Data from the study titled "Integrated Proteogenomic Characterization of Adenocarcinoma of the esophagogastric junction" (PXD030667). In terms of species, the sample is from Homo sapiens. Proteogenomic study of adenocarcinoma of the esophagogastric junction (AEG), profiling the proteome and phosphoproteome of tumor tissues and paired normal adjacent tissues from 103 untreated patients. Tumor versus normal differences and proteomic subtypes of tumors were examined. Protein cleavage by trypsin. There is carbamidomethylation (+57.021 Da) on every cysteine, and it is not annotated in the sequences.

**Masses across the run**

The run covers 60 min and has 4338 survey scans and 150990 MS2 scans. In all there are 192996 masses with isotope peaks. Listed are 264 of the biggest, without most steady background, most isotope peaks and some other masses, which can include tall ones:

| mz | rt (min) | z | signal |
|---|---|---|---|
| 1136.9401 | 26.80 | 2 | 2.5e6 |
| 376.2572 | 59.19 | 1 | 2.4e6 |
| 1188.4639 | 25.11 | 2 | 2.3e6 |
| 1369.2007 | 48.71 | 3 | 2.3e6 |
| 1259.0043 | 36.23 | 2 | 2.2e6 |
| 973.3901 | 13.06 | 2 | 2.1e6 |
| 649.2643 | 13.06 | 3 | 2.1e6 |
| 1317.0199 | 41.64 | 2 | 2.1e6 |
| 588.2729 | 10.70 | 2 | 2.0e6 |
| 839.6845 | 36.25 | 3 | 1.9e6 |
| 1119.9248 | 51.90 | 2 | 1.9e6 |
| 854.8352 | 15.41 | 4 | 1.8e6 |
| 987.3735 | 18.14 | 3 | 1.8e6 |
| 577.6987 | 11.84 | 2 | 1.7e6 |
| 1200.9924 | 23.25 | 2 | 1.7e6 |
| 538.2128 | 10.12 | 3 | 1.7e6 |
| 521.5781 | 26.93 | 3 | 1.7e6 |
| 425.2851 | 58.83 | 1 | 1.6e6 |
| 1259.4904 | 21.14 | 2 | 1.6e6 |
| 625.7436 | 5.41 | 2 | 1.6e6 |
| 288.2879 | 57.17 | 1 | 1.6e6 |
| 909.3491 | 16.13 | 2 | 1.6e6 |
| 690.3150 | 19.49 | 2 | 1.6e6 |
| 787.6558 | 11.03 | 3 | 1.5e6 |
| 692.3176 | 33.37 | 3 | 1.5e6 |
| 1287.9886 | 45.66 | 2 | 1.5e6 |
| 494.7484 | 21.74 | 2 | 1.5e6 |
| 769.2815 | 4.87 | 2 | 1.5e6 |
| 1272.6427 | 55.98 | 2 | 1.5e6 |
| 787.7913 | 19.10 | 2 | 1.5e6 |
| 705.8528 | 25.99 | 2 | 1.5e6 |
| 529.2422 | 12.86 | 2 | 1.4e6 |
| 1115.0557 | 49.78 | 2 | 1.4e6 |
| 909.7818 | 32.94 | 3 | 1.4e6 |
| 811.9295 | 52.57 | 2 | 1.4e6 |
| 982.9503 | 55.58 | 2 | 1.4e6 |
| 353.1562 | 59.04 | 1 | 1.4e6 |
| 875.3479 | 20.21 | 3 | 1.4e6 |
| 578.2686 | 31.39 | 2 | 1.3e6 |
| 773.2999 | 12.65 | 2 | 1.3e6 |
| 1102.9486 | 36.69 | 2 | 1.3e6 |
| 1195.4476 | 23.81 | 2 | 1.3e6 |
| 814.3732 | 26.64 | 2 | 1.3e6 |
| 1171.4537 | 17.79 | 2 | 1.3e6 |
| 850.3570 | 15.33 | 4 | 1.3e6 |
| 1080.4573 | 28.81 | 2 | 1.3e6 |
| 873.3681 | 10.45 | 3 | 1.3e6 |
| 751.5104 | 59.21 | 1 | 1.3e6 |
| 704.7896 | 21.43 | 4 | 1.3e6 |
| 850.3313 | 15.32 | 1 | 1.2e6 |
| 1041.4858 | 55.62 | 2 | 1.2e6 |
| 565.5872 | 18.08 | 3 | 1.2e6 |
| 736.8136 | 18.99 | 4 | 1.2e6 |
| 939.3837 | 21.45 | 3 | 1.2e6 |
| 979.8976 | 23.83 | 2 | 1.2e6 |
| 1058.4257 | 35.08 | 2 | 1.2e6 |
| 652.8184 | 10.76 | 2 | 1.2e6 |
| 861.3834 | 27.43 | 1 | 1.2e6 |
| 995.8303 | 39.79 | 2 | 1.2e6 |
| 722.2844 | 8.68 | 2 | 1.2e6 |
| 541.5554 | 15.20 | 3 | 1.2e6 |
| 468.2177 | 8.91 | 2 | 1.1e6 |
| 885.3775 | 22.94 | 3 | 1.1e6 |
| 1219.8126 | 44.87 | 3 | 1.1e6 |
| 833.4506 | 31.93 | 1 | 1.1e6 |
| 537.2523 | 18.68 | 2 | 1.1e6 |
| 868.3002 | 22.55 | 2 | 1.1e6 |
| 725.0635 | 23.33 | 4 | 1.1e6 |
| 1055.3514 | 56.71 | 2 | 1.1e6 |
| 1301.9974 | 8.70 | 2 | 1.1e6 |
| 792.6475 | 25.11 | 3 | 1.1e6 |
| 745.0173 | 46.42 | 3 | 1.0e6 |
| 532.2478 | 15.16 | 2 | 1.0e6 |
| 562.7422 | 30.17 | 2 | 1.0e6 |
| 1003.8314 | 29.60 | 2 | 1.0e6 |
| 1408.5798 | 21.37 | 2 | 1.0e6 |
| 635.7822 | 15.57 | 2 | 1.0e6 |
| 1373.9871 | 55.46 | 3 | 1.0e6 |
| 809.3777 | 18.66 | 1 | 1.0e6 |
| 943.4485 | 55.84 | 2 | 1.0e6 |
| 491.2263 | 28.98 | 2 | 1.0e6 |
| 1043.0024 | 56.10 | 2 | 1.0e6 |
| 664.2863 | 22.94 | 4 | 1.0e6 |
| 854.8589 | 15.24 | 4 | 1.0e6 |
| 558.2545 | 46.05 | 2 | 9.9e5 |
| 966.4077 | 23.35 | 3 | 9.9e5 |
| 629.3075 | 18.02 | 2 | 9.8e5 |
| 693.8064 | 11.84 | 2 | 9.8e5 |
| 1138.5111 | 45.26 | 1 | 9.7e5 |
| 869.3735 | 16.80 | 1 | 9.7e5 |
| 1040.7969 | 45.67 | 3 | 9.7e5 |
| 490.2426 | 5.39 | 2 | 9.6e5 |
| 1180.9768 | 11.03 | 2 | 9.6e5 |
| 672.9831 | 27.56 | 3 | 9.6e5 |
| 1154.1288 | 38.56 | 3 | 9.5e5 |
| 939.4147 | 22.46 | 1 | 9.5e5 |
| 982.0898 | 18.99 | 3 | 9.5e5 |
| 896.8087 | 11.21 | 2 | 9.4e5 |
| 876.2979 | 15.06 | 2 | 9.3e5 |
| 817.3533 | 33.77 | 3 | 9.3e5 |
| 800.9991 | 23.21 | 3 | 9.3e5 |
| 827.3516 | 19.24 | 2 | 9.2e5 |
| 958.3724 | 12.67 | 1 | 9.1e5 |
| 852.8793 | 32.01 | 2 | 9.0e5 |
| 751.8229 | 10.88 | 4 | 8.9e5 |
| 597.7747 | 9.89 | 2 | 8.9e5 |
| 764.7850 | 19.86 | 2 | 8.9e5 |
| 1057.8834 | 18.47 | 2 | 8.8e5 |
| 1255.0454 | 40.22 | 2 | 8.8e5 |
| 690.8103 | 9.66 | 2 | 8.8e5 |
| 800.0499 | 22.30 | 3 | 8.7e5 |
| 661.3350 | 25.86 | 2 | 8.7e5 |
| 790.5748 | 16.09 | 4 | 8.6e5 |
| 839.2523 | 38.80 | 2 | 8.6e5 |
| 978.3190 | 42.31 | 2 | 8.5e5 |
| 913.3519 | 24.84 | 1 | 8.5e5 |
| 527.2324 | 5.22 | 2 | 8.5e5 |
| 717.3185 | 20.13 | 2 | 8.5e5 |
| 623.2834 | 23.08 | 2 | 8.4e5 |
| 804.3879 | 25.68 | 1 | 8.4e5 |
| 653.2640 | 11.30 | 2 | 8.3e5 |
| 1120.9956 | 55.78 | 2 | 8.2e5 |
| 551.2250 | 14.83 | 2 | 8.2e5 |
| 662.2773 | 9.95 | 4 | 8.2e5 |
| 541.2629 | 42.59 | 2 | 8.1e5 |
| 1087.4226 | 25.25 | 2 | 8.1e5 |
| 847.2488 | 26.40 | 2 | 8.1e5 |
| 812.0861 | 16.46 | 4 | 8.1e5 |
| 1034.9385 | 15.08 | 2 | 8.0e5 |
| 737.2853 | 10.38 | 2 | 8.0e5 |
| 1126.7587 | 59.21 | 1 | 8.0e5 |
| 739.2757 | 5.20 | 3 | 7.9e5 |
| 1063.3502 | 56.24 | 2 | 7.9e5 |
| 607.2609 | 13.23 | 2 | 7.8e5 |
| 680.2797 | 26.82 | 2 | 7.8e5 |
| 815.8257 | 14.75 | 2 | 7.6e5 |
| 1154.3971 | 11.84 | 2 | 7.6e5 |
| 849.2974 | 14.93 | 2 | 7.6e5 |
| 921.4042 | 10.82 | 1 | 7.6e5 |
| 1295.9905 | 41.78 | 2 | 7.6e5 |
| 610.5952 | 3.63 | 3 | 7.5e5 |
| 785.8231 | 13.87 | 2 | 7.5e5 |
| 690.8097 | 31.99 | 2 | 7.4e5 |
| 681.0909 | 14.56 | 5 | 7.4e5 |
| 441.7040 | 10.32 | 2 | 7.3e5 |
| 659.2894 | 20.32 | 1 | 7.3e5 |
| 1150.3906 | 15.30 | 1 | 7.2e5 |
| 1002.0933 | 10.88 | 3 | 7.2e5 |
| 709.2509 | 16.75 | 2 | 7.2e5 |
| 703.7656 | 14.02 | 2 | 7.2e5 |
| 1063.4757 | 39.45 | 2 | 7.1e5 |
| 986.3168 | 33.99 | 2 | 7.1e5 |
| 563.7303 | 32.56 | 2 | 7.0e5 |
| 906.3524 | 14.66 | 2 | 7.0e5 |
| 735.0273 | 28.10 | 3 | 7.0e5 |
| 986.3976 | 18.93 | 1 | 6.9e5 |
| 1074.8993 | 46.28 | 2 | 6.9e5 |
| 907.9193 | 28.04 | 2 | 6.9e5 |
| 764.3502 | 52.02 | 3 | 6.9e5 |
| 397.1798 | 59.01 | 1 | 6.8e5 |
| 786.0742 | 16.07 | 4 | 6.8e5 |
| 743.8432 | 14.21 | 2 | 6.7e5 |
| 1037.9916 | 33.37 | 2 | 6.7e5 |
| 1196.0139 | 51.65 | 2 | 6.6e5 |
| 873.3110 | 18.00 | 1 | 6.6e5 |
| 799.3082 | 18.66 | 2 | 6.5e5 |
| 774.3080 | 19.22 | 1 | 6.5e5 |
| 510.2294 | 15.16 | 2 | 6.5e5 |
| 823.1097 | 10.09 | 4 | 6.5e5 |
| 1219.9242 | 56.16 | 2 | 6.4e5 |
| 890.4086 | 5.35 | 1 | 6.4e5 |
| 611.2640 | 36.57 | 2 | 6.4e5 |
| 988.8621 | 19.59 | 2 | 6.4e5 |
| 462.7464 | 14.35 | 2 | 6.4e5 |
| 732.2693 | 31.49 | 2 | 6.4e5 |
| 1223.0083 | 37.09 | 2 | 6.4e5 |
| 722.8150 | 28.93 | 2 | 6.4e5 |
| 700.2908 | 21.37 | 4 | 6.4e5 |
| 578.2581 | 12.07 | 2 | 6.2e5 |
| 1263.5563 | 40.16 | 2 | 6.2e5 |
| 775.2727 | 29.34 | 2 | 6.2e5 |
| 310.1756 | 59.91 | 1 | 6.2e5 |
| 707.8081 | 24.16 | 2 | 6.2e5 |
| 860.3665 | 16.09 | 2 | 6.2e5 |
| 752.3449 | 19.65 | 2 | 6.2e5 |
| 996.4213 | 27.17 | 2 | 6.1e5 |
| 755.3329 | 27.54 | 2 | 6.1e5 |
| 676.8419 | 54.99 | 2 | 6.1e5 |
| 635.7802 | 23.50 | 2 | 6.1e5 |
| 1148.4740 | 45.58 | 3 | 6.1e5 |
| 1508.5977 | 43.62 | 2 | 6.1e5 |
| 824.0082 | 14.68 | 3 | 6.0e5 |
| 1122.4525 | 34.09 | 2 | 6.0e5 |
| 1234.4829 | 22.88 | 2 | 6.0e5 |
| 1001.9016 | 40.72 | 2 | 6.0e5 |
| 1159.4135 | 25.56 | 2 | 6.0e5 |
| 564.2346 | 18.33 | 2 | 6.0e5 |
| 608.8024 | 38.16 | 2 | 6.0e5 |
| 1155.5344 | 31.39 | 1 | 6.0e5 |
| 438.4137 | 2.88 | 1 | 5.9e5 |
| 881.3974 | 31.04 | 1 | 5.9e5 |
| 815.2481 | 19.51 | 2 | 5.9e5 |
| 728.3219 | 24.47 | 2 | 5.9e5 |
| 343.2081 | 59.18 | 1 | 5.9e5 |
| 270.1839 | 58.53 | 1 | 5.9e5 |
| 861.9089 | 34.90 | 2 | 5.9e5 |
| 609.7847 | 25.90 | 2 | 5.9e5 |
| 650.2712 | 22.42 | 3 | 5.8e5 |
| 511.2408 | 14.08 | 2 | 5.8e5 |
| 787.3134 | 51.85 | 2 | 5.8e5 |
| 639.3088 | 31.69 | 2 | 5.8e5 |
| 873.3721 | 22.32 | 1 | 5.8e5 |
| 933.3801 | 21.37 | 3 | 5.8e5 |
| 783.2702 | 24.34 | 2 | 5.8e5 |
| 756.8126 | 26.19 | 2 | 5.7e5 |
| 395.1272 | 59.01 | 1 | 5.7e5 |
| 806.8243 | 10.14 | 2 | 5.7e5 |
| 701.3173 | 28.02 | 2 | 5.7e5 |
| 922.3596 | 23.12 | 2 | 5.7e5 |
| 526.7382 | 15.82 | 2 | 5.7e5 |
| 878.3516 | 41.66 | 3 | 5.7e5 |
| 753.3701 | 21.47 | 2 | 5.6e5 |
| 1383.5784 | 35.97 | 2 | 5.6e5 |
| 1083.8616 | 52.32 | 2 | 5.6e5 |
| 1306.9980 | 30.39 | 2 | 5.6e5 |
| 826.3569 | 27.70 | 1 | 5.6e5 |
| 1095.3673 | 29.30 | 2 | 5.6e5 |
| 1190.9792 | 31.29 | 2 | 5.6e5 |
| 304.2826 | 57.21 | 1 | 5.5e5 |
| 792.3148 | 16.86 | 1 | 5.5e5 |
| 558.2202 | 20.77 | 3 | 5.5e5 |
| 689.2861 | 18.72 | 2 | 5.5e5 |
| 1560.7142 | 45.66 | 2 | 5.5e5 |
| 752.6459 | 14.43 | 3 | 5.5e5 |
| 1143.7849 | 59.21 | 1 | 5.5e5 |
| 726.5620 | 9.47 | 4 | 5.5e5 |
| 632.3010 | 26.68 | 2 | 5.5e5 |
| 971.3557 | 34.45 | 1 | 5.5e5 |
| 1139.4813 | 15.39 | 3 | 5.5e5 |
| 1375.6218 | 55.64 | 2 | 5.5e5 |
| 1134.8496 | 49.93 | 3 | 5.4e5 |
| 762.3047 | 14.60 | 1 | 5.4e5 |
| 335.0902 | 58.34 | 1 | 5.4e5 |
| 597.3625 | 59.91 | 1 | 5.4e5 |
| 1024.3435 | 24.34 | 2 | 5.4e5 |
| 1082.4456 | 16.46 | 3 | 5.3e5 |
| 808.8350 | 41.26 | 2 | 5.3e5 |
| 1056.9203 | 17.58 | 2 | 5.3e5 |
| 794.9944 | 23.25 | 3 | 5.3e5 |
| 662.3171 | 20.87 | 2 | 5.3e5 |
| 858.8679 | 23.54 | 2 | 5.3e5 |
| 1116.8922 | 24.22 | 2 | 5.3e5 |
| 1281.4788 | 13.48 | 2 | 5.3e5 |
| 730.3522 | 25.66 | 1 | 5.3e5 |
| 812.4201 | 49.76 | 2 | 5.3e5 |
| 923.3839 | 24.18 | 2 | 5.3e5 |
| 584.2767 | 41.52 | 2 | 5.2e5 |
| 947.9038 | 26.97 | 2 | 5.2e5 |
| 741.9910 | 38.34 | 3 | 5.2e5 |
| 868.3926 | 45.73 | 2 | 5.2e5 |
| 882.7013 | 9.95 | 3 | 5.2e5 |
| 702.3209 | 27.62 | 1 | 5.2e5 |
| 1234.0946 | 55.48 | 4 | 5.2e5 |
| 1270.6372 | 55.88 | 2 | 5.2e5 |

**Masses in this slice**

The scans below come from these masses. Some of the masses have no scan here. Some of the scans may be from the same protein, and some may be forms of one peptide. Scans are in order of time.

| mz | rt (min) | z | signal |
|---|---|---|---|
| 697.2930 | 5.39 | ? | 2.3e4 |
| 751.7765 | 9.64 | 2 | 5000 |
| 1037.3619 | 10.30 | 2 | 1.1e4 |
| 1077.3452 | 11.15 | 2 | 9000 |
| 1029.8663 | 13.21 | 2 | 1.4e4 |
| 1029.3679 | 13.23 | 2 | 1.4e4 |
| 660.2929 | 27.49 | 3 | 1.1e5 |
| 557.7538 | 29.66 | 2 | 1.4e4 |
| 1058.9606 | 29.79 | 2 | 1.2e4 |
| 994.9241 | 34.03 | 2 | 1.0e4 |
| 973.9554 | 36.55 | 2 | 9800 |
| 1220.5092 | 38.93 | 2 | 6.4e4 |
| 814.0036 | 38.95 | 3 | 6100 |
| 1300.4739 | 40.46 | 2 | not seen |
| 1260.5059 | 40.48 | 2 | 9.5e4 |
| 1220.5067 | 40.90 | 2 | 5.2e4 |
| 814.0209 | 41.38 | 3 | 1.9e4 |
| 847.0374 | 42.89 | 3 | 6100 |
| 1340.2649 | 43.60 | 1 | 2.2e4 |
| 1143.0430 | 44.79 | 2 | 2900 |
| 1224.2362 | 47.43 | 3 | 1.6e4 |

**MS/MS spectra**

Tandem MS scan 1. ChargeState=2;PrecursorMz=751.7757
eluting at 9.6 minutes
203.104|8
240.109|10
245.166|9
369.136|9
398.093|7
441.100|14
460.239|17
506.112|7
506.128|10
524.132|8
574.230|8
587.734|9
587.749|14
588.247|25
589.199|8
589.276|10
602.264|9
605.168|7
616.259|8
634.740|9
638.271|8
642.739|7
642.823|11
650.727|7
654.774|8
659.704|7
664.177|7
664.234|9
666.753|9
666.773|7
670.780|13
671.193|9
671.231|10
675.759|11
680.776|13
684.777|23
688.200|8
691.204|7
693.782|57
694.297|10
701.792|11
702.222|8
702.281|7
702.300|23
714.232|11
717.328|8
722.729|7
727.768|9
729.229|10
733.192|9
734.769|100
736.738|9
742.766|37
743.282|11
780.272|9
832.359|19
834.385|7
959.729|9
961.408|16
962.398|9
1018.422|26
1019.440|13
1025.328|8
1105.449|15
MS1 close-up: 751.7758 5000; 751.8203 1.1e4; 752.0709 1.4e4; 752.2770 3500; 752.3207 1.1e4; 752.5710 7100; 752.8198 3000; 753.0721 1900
Leading candidate: ETS[+79.9663]SGEDQESEPK
Certainty: 0.75
Runners-up: ET[+79.9663]SSGEDQESEPK, 0.20
Protein: Rab effector MyRIP (MYRIP, Q8NFW9)
Ions assigned (first sequence):
742.766,precursor-H2O²⁺
1018.422,y9
832.359,y7
460.239,y4
961.408,y8
1105.449,y10
441.100,internal S[+79.9663]SGE
587.749,y11-H3PO4²⁺
589.276,y5
671.193,b6
638.271,y12-H3PO4²⁺
203.104,a2
524.132,b5-H2O
717.328,y6
398.093,b3

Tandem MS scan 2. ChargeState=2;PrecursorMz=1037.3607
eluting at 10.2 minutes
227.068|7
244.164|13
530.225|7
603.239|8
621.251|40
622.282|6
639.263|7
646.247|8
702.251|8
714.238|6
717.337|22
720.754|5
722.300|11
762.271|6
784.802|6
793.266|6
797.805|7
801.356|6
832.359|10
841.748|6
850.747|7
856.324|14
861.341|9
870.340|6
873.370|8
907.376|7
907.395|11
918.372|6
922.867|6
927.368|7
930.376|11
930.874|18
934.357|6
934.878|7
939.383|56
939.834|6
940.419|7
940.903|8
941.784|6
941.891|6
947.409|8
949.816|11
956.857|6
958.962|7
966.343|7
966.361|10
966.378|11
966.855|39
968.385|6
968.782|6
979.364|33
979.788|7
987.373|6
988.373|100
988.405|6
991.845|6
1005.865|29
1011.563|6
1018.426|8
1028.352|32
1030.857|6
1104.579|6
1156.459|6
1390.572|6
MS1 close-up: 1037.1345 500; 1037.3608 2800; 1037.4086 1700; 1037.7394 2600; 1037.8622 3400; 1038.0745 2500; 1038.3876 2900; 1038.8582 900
Leading candidate: M[+15.9949]SEKETS[+79.9663]S[+79.9663]GEDQESEPK
Certainty: 0.80
Protein: Rab effector MyRIP (MYRIP, Q8NFW9), if the peptide is right
Ions assigned:
988.373,precursor-H3PO4²⁺
621.251,b5
1028.352,precursor-H2O²⁺
717.337,y6
244.164,y2
722.300,b6
832.359,y7
603.239,b5-H2O
1018.426,y9

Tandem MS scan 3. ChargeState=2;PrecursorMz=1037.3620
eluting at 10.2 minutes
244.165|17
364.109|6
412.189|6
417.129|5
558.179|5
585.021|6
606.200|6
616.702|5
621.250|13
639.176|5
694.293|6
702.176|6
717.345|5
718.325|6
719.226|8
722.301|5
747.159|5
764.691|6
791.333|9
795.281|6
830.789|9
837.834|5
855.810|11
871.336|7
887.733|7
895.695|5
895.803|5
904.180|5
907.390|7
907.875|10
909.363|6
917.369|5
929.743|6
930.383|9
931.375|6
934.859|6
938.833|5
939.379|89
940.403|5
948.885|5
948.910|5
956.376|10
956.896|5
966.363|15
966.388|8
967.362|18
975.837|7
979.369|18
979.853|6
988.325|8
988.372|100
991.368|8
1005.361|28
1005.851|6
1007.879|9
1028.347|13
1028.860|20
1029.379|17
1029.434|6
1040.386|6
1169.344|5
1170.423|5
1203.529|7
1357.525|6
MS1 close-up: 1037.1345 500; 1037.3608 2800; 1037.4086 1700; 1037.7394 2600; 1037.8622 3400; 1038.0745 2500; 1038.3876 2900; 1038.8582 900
Leading candidate: M[+15.9949]SEKETS[+79.9663]S[+79.9663]GEDQESEPK
Certainty: 0.70
Runners-up: M[+15.9949]SEKETS[+79.9663]SGEDQES[+79.9663]EPK, 0.10
Protein: Rab effector MyRIP (MYRIP, Q8NFW9), if the peptide is right
Ions assigned (first sequence):
988.372,precursor-H3PO4²⁺
1005.361,precursor-CH4SO²⁺
1028.860,precursor-NH3²⁺
244.165,y2
621.250,b5
855.810,y14²⁺
871.336,y15-H3PO4²⁺
722.301,b6
717.345,y6

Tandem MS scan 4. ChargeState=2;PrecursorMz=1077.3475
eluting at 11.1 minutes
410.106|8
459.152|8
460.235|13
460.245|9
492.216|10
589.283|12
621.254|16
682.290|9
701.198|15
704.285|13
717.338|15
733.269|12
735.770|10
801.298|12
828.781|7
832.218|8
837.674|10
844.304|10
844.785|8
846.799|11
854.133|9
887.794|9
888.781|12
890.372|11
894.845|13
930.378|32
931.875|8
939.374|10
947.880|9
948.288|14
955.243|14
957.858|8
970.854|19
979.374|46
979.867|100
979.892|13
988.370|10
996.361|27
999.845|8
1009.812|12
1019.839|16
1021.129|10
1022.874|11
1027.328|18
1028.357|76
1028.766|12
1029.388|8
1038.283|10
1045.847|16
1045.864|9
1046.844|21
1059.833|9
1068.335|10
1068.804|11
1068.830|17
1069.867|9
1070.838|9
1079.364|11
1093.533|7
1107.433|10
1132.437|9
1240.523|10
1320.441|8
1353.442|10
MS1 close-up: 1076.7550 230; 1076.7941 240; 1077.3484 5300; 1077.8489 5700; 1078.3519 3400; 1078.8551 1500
Leading candidate: M[+15.9949]SEKET[+79.9663]S[+79.9663]S[+79.9663]GEDQESEPK
Certainty: 0.95
Protein: Rab effector MyRIP (MYRIP, Q8NFW9)
Ions assigned:
1028.357,precursor-H3PO4²⁺
1068.830,precursor-NH3²⁺
621.254,b5
717.338,y6
704.285,b6-H3PO4
589.283,y5
846.799,y14-H3PO4²⁺
1038.283,b8-H3PO4
1068.335,precursor-H2O²⁺
492.216,b4
460.245,y4

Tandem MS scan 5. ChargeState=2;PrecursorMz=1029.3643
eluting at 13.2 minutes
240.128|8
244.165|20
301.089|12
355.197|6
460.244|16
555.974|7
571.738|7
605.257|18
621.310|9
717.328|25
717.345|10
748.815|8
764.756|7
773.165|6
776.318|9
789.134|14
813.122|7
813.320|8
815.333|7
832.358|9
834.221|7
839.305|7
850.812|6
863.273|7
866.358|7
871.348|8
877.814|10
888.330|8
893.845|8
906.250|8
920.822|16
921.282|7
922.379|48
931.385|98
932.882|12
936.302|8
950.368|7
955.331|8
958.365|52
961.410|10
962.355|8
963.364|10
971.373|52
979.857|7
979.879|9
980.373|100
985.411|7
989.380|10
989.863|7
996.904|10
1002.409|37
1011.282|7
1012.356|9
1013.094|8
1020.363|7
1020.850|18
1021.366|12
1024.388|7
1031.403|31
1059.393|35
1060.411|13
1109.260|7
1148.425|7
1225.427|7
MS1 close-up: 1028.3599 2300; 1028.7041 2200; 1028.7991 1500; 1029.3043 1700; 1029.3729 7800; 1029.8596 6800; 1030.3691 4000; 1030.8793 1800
Leading candidate: MSEKET[+79.9663]S[+79.9663]SGEDQESEPK
Certainty: 0.40
Runners-up: MSEKETS[+79.9663]S[+79.9663]GEDQESEPK, 0.30; MSEKET[+79.9663]SS[+79.9663]GEDQESEPK, 0.20
Protein: Rab effector MyRIP (MYRIP, Q8NFW9)
Ions assigned (first sequence):
980.373,precursor-H3PO4²⁺
244.165,y2
605.257,b5
1020.850,precursor-NH3²⁺
460.244,y4
961.410,y8
717.345,y6
832.358,y7
871.348,y15-H3PO4²⁺
955.331,y16-NH3²⁺
815.333,y7-NH3
1020.363,precursor-H2O²⁺
355.197,y3-H2O

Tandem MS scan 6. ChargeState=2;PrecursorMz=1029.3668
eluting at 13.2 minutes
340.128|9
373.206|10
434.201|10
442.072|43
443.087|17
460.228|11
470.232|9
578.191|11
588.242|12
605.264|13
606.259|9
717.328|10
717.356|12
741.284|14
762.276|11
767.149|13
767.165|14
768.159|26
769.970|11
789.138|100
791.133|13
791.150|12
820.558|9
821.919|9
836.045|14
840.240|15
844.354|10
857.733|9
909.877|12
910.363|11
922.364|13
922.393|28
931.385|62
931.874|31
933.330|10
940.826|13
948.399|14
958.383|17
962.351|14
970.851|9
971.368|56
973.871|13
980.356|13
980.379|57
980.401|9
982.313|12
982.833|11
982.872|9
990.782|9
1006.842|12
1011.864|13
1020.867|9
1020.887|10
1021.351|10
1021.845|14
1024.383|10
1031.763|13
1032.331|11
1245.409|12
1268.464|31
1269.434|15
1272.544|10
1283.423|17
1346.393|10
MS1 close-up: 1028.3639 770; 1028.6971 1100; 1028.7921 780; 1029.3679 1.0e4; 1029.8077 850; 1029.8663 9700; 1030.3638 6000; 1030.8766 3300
Leading candidate: MSEKETS[+79.9663]S[+79.9663]GEDQESEPK
Certainty: 0.15
Runners-up: MSEKET[+79.9663]S[+79.9663]SGEDQESEPK, 0.15; MSEKETS[+79.9663]SGEDQES[+79.9663]EPK, 0.10; MSEKETSS[+79.9663]GEDQES[+79.9663]EPK, 0.10
Protein: Rab effector MyRIP (MYRIP, Q8NFW9), if the peptide is right
Ions assigned (first sequence):
980.379,precursor-H3PO4²⁺
605.264,b5
588.242,b5-NH3
373.206,y3
717.328,y6
1020.867,precursor-NH3²⁺

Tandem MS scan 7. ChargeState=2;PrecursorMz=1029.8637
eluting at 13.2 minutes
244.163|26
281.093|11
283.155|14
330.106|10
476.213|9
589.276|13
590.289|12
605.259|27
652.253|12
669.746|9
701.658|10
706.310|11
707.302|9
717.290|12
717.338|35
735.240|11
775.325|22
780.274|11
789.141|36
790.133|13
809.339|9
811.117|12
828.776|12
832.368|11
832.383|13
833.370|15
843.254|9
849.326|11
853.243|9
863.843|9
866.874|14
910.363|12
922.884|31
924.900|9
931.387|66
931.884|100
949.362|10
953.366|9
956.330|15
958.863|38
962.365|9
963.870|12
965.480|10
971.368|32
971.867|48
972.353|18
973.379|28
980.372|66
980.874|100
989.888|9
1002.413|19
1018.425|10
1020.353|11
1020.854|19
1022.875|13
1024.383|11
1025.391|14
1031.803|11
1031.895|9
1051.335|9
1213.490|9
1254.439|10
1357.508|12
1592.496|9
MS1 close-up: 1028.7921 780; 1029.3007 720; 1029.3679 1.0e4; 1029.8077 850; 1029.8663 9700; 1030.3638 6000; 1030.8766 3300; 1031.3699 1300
Leading candidate: MSEKETS[+79.9663]S[+79.9663]GEDQESEPK as its M+1 isotope
Certainty: 0.95
Protein: Rab effector MyRIP (MYRIP, Q8NFW9)
Ions assigned:
980.874,precursor-H3PO4²⁺ M+1
980.372,precursor-H3PO4²⁺
717.338,y6
605.259,b5
244.163,y2
775.325,b7-H3PO4
1020.854,precursor-NH3²⁺
956.330,b16²⁺
833.370,y7 M+1
589.276,y5
1020.353,precursor-H2O²⁺
735.240,b12²⁺
832.368,y7
706.310,b6
330.106,b3-H2O
1018.425,y9
1254.439,y11-H3PO4
843.254,b14²⁺
476.213,b4

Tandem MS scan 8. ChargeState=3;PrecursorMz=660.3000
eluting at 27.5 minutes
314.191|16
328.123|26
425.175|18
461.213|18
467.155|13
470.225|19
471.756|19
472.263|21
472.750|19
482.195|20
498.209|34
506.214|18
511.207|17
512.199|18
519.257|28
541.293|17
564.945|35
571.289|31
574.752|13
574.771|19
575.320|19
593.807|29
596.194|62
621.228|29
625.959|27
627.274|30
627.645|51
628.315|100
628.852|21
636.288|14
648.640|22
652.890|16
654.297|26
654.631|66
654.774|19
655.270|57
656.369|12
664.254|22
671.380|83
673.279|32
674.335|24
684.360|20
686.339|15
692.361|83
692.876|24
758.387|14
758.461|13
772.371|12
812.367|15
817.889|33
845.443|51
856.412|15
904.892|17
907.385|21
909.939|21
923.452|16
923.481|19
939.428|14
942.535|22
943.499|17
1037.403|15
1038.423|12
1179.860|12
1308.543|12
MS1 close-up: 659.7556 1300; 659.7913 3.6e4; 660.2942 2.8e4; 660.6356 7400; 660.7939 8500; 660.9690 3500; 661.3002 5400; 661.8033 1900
Leading candidate: LGS[+79.9663]EEPSKEPSSPSAQLR
Certainty: 0.90
Protein: Rab effector MyRIP (MYRIP, Q8NFW9)
Ions assigned:
692.361,y13²⁺
671.380,y6
654.631,precursor-NH3³⁺
596.194,b5
845.443,y8
627.645,precursor-H3PO4³⁺
654.297,precursor-H2O³⁺
471.756,y9²⁺
470.225,b9-H3PO4²⁺
654.774,b12²⁺
904.892,y16²⁺
1037.403,b9
939.428,b9-H3PO4
467.155,b4
1308.543,b12

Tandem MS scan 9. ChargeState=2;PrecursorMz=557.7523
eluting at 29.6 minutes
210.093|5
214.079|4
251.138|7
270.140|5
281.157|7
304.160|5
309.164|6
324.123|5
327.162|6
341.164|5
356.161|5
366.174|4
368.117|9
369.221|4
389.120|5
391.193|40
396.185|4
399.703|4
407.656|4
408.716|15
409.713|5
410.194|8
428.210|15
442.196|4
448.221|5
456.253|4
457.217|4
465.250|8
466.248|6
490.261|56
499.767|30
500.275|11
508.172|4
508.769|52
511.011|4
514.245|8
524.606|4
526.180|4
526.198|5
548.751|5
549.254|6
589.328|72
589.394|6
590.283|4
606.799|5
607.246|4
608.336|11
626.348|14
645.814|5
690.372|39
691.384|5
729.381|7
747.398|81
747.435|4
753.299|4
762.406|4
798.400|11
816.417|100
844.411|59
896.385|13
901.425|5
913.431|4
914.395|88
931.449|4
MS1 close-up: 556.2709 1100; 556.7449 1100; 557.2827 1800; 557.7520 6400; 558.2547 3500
Leading candidate: SLS[+79.9663]GTVVSER
Certainty: 0.99
Protein: Ubiquitin carboxyl-terminal hydrolase 54 (USP54, Q70EL1)
Ions assigned:
816.417,y8-H3PO4
914.395,y8
747.398,y7
589.328,y5
490.261,y4
508.769,precursor-H3PO4²⁺
391.193,y3
690.372,y6
408.716,y8-H3PO4²⁺
428.210,b5-H3PO4
626.348,b7-H3PO4
896.385,y8-H2O
368.117,b3
514.245,y9²⁺
465.250,y9-H3PO4²⁺
729.381,y7-H2O
549.254,precursor-H2O²⁺ M+1
327.162,b4-H3PO4
270.140,b3-H3PO4
304.160,y2
548.751,precursor-H2O²⁺
508.172,b5-H2O
607.246,b6-H2O

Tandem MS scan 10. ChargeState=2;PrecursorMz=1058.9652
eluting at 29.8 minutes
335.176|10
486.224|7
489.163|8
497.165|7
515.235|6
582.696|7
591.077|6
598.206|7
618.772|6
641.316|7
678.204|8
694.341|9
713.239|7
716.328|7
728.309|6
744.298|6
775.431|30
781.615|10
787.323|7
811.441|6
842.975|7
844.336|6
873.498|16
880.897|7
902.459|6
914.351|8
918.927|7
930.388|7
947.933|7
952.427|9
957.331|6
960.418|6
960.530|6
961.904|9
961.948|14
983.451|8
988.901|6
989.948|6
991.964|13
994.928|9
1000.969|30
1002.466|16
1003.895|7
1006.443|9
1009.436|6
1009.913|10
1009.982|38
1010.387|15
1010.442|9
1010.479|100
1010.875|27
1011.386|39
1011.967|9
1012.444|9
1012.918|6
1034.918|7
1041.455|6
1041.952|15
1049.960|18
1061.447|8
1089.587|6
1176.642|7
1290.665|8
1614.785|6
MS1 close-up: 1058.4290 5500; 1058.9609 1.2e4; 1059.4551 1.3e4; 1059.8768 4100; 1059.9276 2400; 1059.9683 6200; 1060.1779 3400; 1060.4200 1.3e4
Leading candidate: ES[+79.9663]LSSEDNSQSVQEELKK
Certainty: 0.40
Runners-up: ESLS[+79.9663]SEDNSQSVQEELKK, 0.30; ESLSS[+79.9663]EDNSQSVQEELKK, 0.10; ESLSSEDNS[+79.9663]QSVQEELKK, 0.05
Protein: Rab effector MyRIP (MYRIP, Q8NFW9)
Ions assigned (first sequence):
1009.982,precursor-H3PO4²⁺
1049.960,precursor-H2O²⁺
873.498,y7
694.341,y12-NH3²⁺
497.165,b4
713.239,b6
486.224,b5-H3PO4
960.530,y8
844.336,b8-H3PO4

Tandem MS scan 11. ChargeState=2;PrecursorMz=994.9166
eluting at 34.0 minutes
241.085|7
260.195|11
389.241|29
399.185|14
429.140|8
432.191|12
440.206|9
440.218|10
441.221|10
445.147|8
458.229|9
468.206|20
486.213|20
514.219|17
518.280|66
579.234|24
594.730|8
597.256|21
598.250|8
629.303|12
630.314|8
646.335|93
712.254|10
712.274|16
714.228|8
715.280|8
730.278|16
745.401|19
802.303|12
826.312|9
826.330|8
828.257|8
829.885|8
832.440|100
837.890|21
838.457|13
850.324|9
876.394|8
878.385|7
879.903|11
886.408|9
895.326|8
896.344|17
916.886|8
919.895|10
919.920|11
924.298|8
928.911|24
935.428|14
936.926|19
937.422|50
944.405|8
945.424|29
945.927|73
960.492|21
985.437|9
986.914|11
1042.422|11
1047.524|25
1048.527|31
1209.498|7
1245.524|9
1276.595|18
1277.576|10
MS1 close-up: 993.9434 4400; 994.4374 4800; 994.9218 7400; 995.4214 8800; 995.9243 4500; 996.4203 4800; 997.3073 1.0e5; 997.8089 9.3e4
Leading candidate: ESLS[+79.9663]SEDNSQSVQEELK
Certainty: 0.80
Runners-up: ESLSS[+79.9663]EDNSQSVQEELK, 0.10
Protein: Rab effector MyRIP (MYRIP, Q8NFW9)
Ions assigned (first sequence):
832.440,y7
646.335,y5
945.927,precursor-H3PO4²⁺
518.280,y4
1048.527,y9 M+1
389.241,y3
1047.524,y9
960.492,y8
837.890,y15-H3PO4²⁺
486.213,b5-H3PO4
745.401,y6
1276.595,y11
730.278,b7-H3PO4
399.185,b4-H3PO4
629.303,y5-NH3
260.195,y2
1245.524,b12-H3PO4
828.257,b7
924.298,b8-H2O

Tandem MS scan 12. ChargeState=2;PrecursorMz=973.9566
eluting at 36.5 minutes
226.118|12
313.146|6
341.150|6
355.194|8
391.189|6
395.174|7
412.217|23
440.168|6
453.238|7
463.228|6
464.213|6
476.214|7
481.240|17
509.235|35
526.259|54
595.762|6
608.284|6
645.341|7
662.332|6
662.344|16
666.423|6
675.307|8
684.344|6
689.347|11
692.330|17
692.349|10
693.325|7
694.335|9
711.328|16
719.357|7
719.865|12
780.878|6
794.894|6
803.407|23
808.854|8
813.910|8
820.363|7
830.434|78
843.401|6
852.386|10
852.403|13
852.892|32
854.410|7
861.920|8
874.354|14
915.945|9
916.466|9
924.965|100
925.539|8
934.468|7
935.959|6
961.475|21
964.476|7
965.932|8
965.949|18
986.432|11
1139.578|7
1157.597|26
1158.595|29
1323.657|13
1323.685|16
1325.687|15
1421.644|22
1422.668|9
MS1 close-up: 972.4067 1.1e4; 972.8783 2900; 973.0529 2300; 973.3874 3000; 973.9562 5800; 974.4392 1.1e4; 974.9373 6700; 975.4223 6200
Leading candidate: KDPANPS[+79.9663]PVMPGIATSER
Certainty: 0.90
Protein: Ubiquitin carboxyl-terminal hydrolase 54 (USP54, Q70EL1)
Ions assigned:
924.965,precursor-H3PO4²⁺
830.434,y8
526.259,b5
509.235,b5-NH3
1158.595,y11 M+1
1157.597,y11
803.407,y16-H3PO4²⁺
412.217,b4
1421.644,y13
961.475,y9
692.330,b7-H3PO4
481.240,y9²⁺
711.328,y13²⁺
662.344,y13-H3PO4²⁺
226.118,b2-H2O
986.432,b9
719.357,y14-H3PO4²⁺
1139.578,y11-H2O
391.189,y3

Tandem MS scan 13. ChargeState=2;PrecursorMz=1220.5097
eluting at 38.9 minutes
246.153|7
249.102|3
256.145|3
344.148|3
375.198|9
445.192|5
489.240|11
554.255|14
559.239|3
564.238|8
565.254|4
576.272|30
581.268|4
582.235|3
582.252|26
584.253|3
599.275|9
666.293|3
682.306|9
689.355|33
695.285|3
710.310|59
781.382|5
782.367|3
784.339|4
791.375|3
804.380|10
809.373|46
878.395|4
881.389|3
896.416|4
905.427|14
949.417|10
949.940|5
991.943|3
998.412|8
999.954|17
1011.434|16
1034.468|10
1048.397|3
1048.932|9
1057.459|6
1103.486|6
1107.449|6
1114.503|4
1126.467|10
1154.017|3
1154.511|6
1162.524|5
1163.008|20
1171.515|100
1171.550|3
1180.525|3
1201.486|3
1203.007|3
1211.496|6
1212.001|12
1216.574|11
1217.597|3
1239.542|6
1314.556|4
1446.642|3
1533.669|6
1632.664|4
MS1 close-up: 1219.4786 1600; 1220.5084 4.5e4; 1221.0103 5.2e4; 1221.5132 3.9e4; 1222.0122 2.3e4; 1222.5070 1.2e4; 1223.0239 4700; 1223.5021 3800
Leading candidate: DLDTHQVSDDLS[+79.9663]ETDISNEAR
Certainty: 0.99
Protein: Rab effector MyRIP (MYRIP, Q8NFW9)
Ions assigned:
1171.515,precursor-H3PO4²⁺
710.310,b6
809.373,b7
689.355,y6
576.272,y5
582.252,b5
1163.008,y20²⁺
999.954,y18-H3PO4²⁺
1011.434,b9
905.427,y8
554.255,a5
1212.001,precursor-NH3²⁺
1216.574,y11-H3PO4
489.240,y4
804.380,y7
1034.468,y9
1126.467,b10
949.417,y17-H3PO4²⁺
1048.932,y18²⁺
375.198,y3
564.238,b5-H2O
998.412,y17²⁺
246.153,y2
1211.496,precursor-H2O²⁺
1533.669,y14-H3PO4
1103.486,y10-H3PO4
1239.542,b11
1057.459,y19-H3PO4²⁺
445.192,b4
781.382,a7
878.395,b8-H2O
896.416,b8
1314.556,y11
559.239,y5-NH3
1446.642,y13-H3PO4
344.148,b3
1201.486,y10
791.375,b7-H2O

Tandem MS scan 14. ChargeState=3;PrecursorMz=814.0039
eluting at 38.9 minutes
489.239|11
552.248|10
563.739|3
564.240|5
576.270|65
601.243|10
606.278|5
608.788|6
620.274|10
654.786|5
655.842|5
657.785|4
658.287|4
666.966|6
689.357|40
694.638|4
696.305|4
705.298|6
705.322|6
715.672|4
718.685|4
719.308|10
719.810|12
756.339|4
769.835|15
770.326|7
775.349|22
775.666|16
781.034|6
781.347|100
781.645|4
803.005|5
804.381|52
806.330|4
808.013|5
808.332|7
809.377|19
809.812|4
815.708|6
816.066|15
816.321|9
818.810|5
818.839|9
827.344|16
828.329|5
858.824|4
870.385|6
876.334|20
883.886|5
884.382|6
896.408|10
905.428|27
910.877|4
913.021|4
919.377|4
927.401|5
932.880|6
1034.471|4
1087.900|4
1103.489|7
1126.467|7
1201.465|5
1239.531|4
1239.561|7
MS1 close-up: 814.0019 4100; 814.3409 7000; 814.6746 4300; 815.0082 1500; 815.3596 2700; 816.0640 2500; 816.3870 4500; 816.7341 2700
Same neutral mass as scan 13, at another charge and at about the same time. Shared peaks include scan 13's b11, y4, y5, y6, y7, y8, y9 and y10.
Leading candidate: DLDTHQVSDDLS[+79.9663]ETDISNEAR
Certainty: 0.99
Protein: Rab effector MyRIP (MYRIP, Q8NFW9)
Ions assigned:
781.347,precursor-H3PO4³⁺
576.270,y5
804.381,y7
689.357,y6
905.428,y8
876.334,b15²⁺
809.377,b7
775.666,y20³⁺
827.344,b15-H3PO4²⁺
769.835,b14-H3PO4²⁺
719.810,b13-H3PO4²⁺ M+1
489.239,y4
552.248,y10-H3PO4²⁺
620.274,b11²⁺
601.243,y10²⁺
719.308,b13-H3PO4²⁺
896.408,b8
816.321,y14²⁺
1126.467,b10
1103.489,y10-H3PO4
1239.561,b11
808.332,precursor-NH3³⁺
884.382,b16-H3PO4²⁺ M+1
608.788,y11-H3PO4²⁺
932.880,b16²⁺
927.401,b17-H3PO4²⁺
654.786,b12-H3PO4²⁺
818.810,b14²⁺
564.240,b5-H2O
883.886,b16-H3PO4²⁺
808.013,precursor-H2O³⁺
1201.465,y10
809.812,b14-H2O²⁺
658.287,y11²⁺ M+1
1034.471,y9
657.785,y11²⁺
563.739,b10²⁺

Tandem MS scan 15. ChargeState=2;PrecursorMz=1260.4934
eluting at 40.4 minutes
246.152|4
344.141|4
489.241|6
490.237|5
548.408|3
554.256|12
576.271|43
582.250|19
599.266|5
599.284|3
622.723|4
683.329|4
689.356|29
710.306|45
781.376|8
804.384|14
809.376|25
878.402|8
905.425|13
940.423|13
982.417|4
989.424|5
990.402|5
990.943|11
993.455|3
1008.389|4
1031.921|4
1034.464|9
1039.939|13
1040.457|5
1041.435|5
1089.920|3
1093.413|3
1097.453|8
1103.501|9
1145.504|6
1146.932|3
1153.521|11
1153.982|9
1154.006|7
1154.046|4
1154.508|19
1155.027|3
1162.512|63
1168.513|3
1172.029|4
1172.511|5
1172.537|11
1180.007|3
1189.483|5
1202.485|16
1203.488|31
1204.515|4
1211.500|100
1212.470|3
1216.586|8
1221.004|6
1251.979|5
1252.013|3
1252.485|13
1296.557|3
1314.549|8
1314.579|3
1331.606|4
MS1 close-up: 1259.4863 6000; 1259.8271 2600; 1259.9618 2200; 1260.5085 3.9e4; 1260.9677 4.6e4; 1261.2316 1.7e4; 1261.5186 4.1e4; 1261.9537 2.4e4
Against scan 13, the neutral mass is about 79.97 Da heavier. Shared peaks include scan 13's y2, y4, y5, y6, y7, y8, y9 and y11.
Leading candidate: DLDTHQVS[+79.9663]DDLS[+79.9663]ETDISNEAR
Certainty: 0.99
Protein: Rab effector MyRIP (MYRIP, Q8NFW9)
Ions assigned:
1211.500,precursor-H3PO4²⁺
710.306,b6
576.271,y5
689.356,y6
809.376,b7
582.250,b5
804.384,y7
1252.485,precursor-NH3²⁺ M+1
1039.939,y18-H3PO4²⁺
905.425,y8
554.256,a5
1034.464,y9
1103.501,y10-H3PO4
1153.982,y20-H3PO4²⁺
878.402,b8-H3PO4
781.376,a7
1097.453,y19-H3PO4²⁺
1314.549,y11
1216.586,y11-H3PO4
489.241,y4
989.424,y17-H3PO4²⁺
1251.979,precursor-NH3²⁺
344.141,b3
1331.606,y12-H3PO4
246.152,y2
1296.557,y11-H2O

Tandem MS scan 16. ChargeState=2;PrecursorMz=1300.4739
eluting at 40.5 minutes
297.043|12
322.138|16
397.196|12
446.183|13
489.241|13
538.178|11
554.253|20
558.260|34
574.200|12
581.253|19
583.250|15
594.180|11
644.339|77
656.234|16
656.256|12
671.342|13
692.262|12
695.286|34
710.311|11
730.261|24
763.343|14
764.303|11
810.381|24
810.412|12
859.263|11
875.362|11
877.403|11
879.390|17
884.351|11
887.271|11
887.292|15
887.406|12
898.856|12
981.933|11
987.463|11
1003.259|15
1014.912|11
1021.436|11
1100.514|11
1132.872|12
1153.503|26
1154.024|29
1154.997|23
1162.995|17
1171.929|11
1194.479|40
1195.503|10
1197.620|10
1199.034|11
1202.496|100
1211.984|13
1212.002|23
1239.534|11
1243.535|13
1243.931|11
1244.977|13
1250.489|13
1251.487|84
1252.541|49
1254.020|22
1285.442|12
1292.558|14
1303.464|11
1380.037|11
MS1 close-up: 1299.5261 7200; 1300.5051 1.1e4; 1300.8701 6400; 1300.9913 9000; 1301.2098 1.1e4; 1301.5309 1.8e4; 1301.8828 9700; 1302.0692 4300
Leading candidate: DLDTHQVS[+79.9663]DDLS[+79.9663]ETDIS[+79.9663]NEAR
Certainty: 0.35
Runners-up: DLDTHQVSDDLS[+79.9663]ET[+79.9663]DIS[+79.9663]NEAR, 0.30; DLDTHQVS[+79.9663]DDLSET[+79.9663]DIS[+79.9663]NEAR, 0.05
Protein: Rab effector MyRIP (MYRIP, Q8NFW9), if the peptide is right
Ions assigned (first sequence):
1251.487,precursor-H3PO4²⁺
558.260,y5-H3PO4
656.234,y5
887.292,y14-H2O²⁺
671.342,y6-H3PO4
489.241,y4
887.406,y8-H3PO4
710.311,b6
884.351,y7

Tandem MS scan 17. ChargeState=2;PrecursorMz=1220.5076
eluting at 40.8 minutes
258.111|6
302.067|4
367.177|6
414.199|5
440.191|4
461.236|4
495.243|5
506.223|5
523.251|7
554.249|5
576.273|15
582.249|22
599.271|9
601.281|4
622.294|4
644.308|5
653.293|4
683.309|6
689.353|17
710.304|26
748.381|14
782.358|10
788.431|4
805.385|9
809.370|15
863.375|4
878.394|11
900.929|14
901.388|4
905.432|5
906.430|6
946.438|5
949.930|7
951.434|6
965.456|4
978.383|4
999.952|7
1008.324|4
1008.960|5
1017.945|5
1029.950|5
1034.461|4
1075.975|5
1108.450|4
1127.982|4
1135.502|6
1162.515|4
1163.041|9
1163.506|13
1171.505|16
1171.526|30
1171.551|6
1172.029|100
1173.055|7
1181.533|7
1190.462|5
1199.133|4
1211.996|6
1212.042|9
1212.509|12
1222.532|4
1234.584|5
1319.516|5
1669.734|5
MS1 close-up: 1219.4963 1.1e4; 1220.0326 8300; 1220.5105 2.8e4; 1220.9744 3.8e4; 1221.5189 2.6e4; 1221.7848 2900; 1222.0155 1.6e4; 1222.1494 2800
The same precursor as scan 13, but 2 min later. A modification may sit on another residue here, which would move the fragments between the two sites. The peaks in common include scan 13's b5, b6, b7, y5, y6, y8 and y9.
Leading candidate: DLDTHQVS[+79.9663]DDLSETDISNEAR
Certainty: 0.99
Protein: Rab effector MyRIP (MYRIP, Q8NFW9)
Ions assigned:
1171.526,precursor-H3PO4²⁺
710.304,b6
582.249,b5
689.353,y6
809.370,b7
576.273,y5
878.394,b8-H3PO4
999.952,y18-H3PO4²⁺
1211.996,precursor-NH3²⁺
906.430,y8 M+1
905.432,y8
1319.516,b11
1234.584,y11
1034.461,y9
1108.450,b10-H3PO4

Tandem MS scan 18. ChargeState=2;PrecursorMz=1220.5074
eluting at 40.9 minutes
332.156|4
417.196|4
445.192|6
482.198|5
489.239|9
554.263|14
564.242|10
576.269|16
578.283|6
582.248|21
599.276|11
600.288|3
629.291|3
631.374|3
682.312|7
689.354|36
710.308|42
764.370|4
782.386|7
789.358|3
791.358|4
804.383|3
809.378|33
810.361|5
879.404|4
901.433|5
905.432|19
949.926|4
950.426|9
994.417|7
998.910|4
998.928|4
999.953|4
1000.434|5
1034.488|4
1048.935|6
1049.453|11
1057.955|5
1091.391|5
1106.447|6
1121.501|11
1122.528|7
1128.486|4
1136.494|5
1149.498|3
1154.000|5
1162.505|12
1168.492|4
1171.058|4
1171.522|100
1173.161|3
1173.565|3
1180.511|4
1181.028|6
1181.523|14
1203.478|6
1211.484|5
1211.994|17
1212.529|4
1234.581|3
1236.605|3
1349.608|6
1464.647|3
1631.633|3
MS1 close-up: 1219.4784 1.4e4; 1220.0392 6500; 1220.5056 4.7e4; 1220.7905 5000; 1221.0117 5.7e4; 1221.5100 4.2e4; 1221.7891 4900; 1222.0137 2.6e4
The same precursor as scan 17 and at about the same time. The peaks in common include that scan's b5, b6, b7, y5, y6, y8 and y11.
Leading candidate: DLDTHQVS[+79.9663]DDLSETDISNEAR
Certainty: 0.99
Protein: Rab effector MyRIP (MYRIP, Q8NFW9)
Ions assigned:
1171.522,precursor-H3PO4²⁺
710.308,b6
689.354,y6
809.378,b7
582.248,b5
905.432,y8
1211.994,precursor-NH3²⁺
576.269,y5
1121.501,y10
564.242,b5-H2O
489.239,y4
682.312,a6
445.192,b4
1106.447,y19²⁺
1349.608,y12
1048.935,y18²⁺
1154.000,y20-H2O²⁺
482.198,internal DTHQ
1211.484,precursor-H2O²⁺
1091.391,b9
999.953,y18-H3PO4²⁺
791.358,b7-H2O
417.196,a4
1464.647,y13
1631.633,y14
804.383,y7
1234.581,y11

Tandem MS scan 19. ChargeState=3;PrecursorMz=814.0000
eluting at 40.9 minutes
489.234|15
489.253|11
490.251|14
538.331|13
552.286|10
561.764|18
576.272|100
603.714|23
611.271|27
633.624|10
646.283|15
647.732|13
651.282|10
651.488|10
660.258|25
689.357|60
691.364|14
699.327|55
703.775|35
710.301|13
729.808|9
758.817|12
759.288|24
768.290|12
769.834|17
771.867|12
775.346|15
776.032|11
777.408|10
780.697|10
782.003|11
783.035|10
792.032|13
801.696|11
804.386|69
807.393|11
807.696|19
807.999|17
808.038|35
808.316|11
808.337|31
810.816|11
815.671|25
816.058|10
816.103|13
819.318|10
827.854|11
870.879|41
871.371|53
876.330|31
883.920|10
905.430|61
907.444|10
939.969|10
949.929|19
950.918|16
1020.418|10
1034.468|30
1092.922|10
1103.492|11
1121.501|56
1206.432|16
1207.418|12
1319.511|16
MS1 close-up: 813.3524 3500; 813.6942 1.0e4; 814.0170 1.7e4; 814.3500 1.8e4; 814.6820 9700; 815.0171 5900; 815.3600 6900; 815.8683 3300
Same precursor as scan 14, but 2 min later. A modification may sit on another residue here, which would move the fragments between the two sites. The peaks in common include that scan's b15²⁺, y4, y5, y6, y7, y8 and y9.
Leading candidate: DLDTHQVS[+79.9663]DDLSETDISNEAR
Certainty: 0.85
Runners-up: DLDT[+79.9663]HQVSDDLSETDISNEAR, 0.05
Protein: Rab effector MyRIP (MYRIP, Q8NFW9)
Ions assigned (first sequence):
576.272,y5
804.386,y7
905.430,y8
689.357,y6
1121.501,y10
703.775,b12²⁺
876.330,b15²⁺
808.337,precursor-NH3³⁺
1034.468,y9
611.271,b11-H3PO4²⁺
660.258,b11²⁺
759.288,b13-H2O²⁺
603.714,b10²⁺
769.834,b14-H3PO4²⁺
807.999,precursor-H2O³⁺
1206.432,b10
1319.511,b11
489.234,y4
710.301,b6
768.290,b13²⁺
1103.492,y10-H2O

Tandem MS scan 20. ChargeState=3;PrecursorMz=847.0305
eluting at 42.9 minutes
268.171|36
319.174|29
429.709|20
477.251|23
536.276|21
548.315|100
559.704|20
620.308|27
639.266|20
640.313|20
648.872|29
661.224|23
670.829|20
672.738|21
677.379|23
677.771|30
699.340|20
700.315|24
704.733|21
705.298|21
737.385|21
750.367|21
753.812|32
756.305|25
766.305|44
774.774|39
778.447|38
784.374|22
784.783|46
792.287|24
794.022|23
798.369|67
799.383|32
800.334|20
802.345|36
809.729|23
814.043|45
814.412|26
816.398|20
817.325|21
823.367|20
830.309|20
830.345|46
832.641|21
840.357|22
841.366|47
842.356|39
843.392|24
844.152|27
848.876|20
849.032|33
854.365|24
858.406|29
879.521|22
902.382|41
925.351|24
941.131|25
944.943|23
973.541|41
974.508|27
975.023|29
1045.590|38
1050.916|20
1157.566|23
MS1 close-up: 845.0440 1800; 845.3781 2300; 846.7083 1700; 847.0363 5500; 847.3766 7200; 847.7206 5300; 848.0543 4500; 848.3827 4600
Leading candidate: GDEHSLGCS[+79.9663]PSNSSAQPSLPLYR
Certainty: 0.65
Runners-up: GDEHS[+79.9663]LGCSPSNSSAQPSLPLYR, 0.10; GDEHSLGCSPSNSS[+79.9663]AQPSLPLYR, 0.05
Protein: Ubiquitin carboxyl-terminal hydrolase 54 (USP54, Q70EL1), if the peptide is right
Ions assigned (first sequence):
548.315,y4
973.541,y8
774.774,b15-H2O²⁺
925.351,b9-H3PO4
661.224,b12²⁺
704.733,b13²⁺
750.367,y14-NH3²⁺
639.266,b6

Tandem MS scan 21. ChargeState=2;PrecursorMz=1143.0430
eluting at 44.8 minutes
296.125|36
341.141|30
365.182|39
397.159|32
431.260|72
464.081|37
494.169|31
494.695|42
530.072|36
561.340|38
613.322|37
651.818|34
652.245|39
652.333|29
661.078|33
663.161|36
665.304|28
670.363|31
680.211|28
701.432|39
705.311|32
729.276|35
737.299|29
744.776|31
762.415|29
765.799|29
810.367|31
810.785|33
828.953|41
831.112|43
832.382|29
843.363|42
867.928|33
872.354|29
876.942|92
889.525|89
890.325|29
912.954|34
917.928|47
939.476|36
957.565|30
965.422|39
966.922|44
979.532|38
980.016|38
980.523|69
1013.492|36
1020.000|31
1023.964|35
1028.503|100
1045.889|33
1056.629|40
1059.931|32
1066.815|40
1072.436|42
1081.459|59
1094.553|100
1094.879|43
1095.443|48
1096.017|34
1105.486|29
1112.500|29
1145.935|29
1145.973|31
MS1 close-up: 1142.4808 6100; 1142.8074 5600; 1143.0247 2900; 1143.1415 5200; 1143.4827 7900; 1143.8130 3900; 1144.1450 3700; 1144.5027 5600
Leading candidate: no peptide assigned

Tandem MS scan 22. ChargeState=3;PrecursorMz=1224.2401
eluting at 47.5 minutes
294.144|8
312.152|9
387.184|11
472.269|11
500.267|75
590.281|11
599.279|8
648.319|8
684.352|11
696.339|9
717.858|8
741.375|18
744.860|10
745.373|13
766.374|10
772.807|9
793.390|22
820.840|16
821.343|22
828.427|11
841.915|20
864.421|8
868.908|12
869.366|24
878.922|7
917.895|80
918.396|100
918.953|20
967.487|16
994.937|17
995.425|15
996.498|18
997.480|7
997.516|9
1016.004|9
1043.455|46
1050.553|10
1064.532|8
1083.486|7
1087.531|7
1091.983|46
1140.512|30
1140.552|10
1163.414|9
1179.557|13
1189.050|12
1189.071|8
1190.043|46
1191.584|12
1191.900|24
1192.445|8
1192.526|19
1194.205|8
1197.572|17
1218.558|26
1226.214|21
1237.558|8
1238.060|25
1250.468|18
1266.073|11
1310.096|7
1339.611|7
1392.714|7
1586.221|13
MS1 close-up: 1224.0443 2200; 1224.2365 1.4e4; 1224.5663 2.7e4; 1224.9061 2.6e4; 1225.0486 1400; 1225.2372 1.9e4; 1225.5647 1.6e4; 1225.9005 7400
Leading candidate: unknown

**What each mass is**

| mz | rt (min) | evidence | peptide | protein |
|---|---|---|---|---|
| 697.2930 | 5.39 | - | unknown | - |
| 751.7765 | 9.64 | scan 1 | ETS[+79.9663]SGEDQESEPK (site uncertain) | MYRIP |
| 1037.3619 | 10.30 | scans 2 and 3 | M[+15.9949]SEKETS[+79.9663]S[+79.9663]GEDQESEPK (uncertain) | MYRIP, if the peptide is right |
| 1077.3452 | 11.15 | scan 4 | M[+15.9949]SEKET[+79.9663]S[+79.9663]S[+79.9663]GEDQESEPK | MYRIP |
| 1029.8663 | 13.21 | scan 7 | MSEKETS[+79.9663]S[+79.9663]GEDQESEPK as its M+1 isotope | MYRIP |
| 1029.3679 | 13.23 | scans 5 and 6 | MSEKET[+79.9663]S[+79.9663]SGEDQESEPK (site uncertain) | MYRIP |
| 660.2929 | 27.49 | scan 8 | LGS[+79.9663]EEPSKEPSSPSAQLR | MYRIP |
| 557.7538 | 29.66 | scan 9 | SLS[+79.9663]GTVVSER | USP54 |
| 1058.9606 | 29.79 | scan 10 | ES[+79.9663]LSSEDNSQSVQEELKK (site uncertain) | MYRIP |
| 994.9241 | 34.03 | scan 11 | ESLS[+79.9663]SEDNSQSVQEELK (site uncertain) | MYRIP |
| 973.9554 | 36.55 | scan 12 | KDPANPS[+79.9663]PVMPGIATSER | USP54 |
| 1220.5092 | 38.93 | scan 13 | DLDTHQVSDDLS[+79.9663]ETDISNEAR | MYRIP |
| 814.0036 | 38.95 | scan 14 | DLDTHQVSDDLS[+79.9663]ETDISNEAR | MYRIP |
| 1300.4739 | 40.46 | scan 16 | DLDTHQVS[+79.9663]DDLS[+79.9663]ETDIS[+79.9663]NEAR (only a guess) | MYRIP, if the peptide is right |
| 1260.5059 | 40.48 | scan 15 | DLDTHQVS[+79.9663]DDLS[+79.9663]ETDISNEAR | MYRIP |
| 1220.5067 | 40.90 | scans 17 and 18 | DLDTHQVS[+79.9663]DDLSETDISNEAR | MYRIP |
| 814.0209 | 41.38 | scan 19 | DLDTHQVS[+79.9663]DDLSETDISNEAR (site uncertain) | MYRIP |
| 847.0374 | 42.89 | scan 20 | GDEHSLGCS[+79.9663]PSNSSAQPSLPLYR (uncertain) | USP54, if the peptide is right |
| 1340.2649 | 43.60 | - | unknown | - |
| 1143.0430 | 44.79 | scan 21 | unknown | - |
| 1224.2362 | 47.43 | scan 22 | unknown | - |

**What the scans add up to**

- Scans 1, 4, 5, 7, 8, 10, 11, 13, 14, 15, 17, 18 and 19: 6 peptides of Rab effector MyRIP (MYRIP, Q8NFW9). These scans cover residues 532-570, 594-610 and 618-635 of its 859 residues. Scans 2, 3, 6 and 16 may belong here too.
- Scans 9 and 12: 2 peptides of Ubiquitin carboxyl-terminal hydrolase 54 (USP54, Q70EL1). These scans cover residues 1030-1047 and 1418-1427 of its 1684 residues. Scan 20 may belong here too.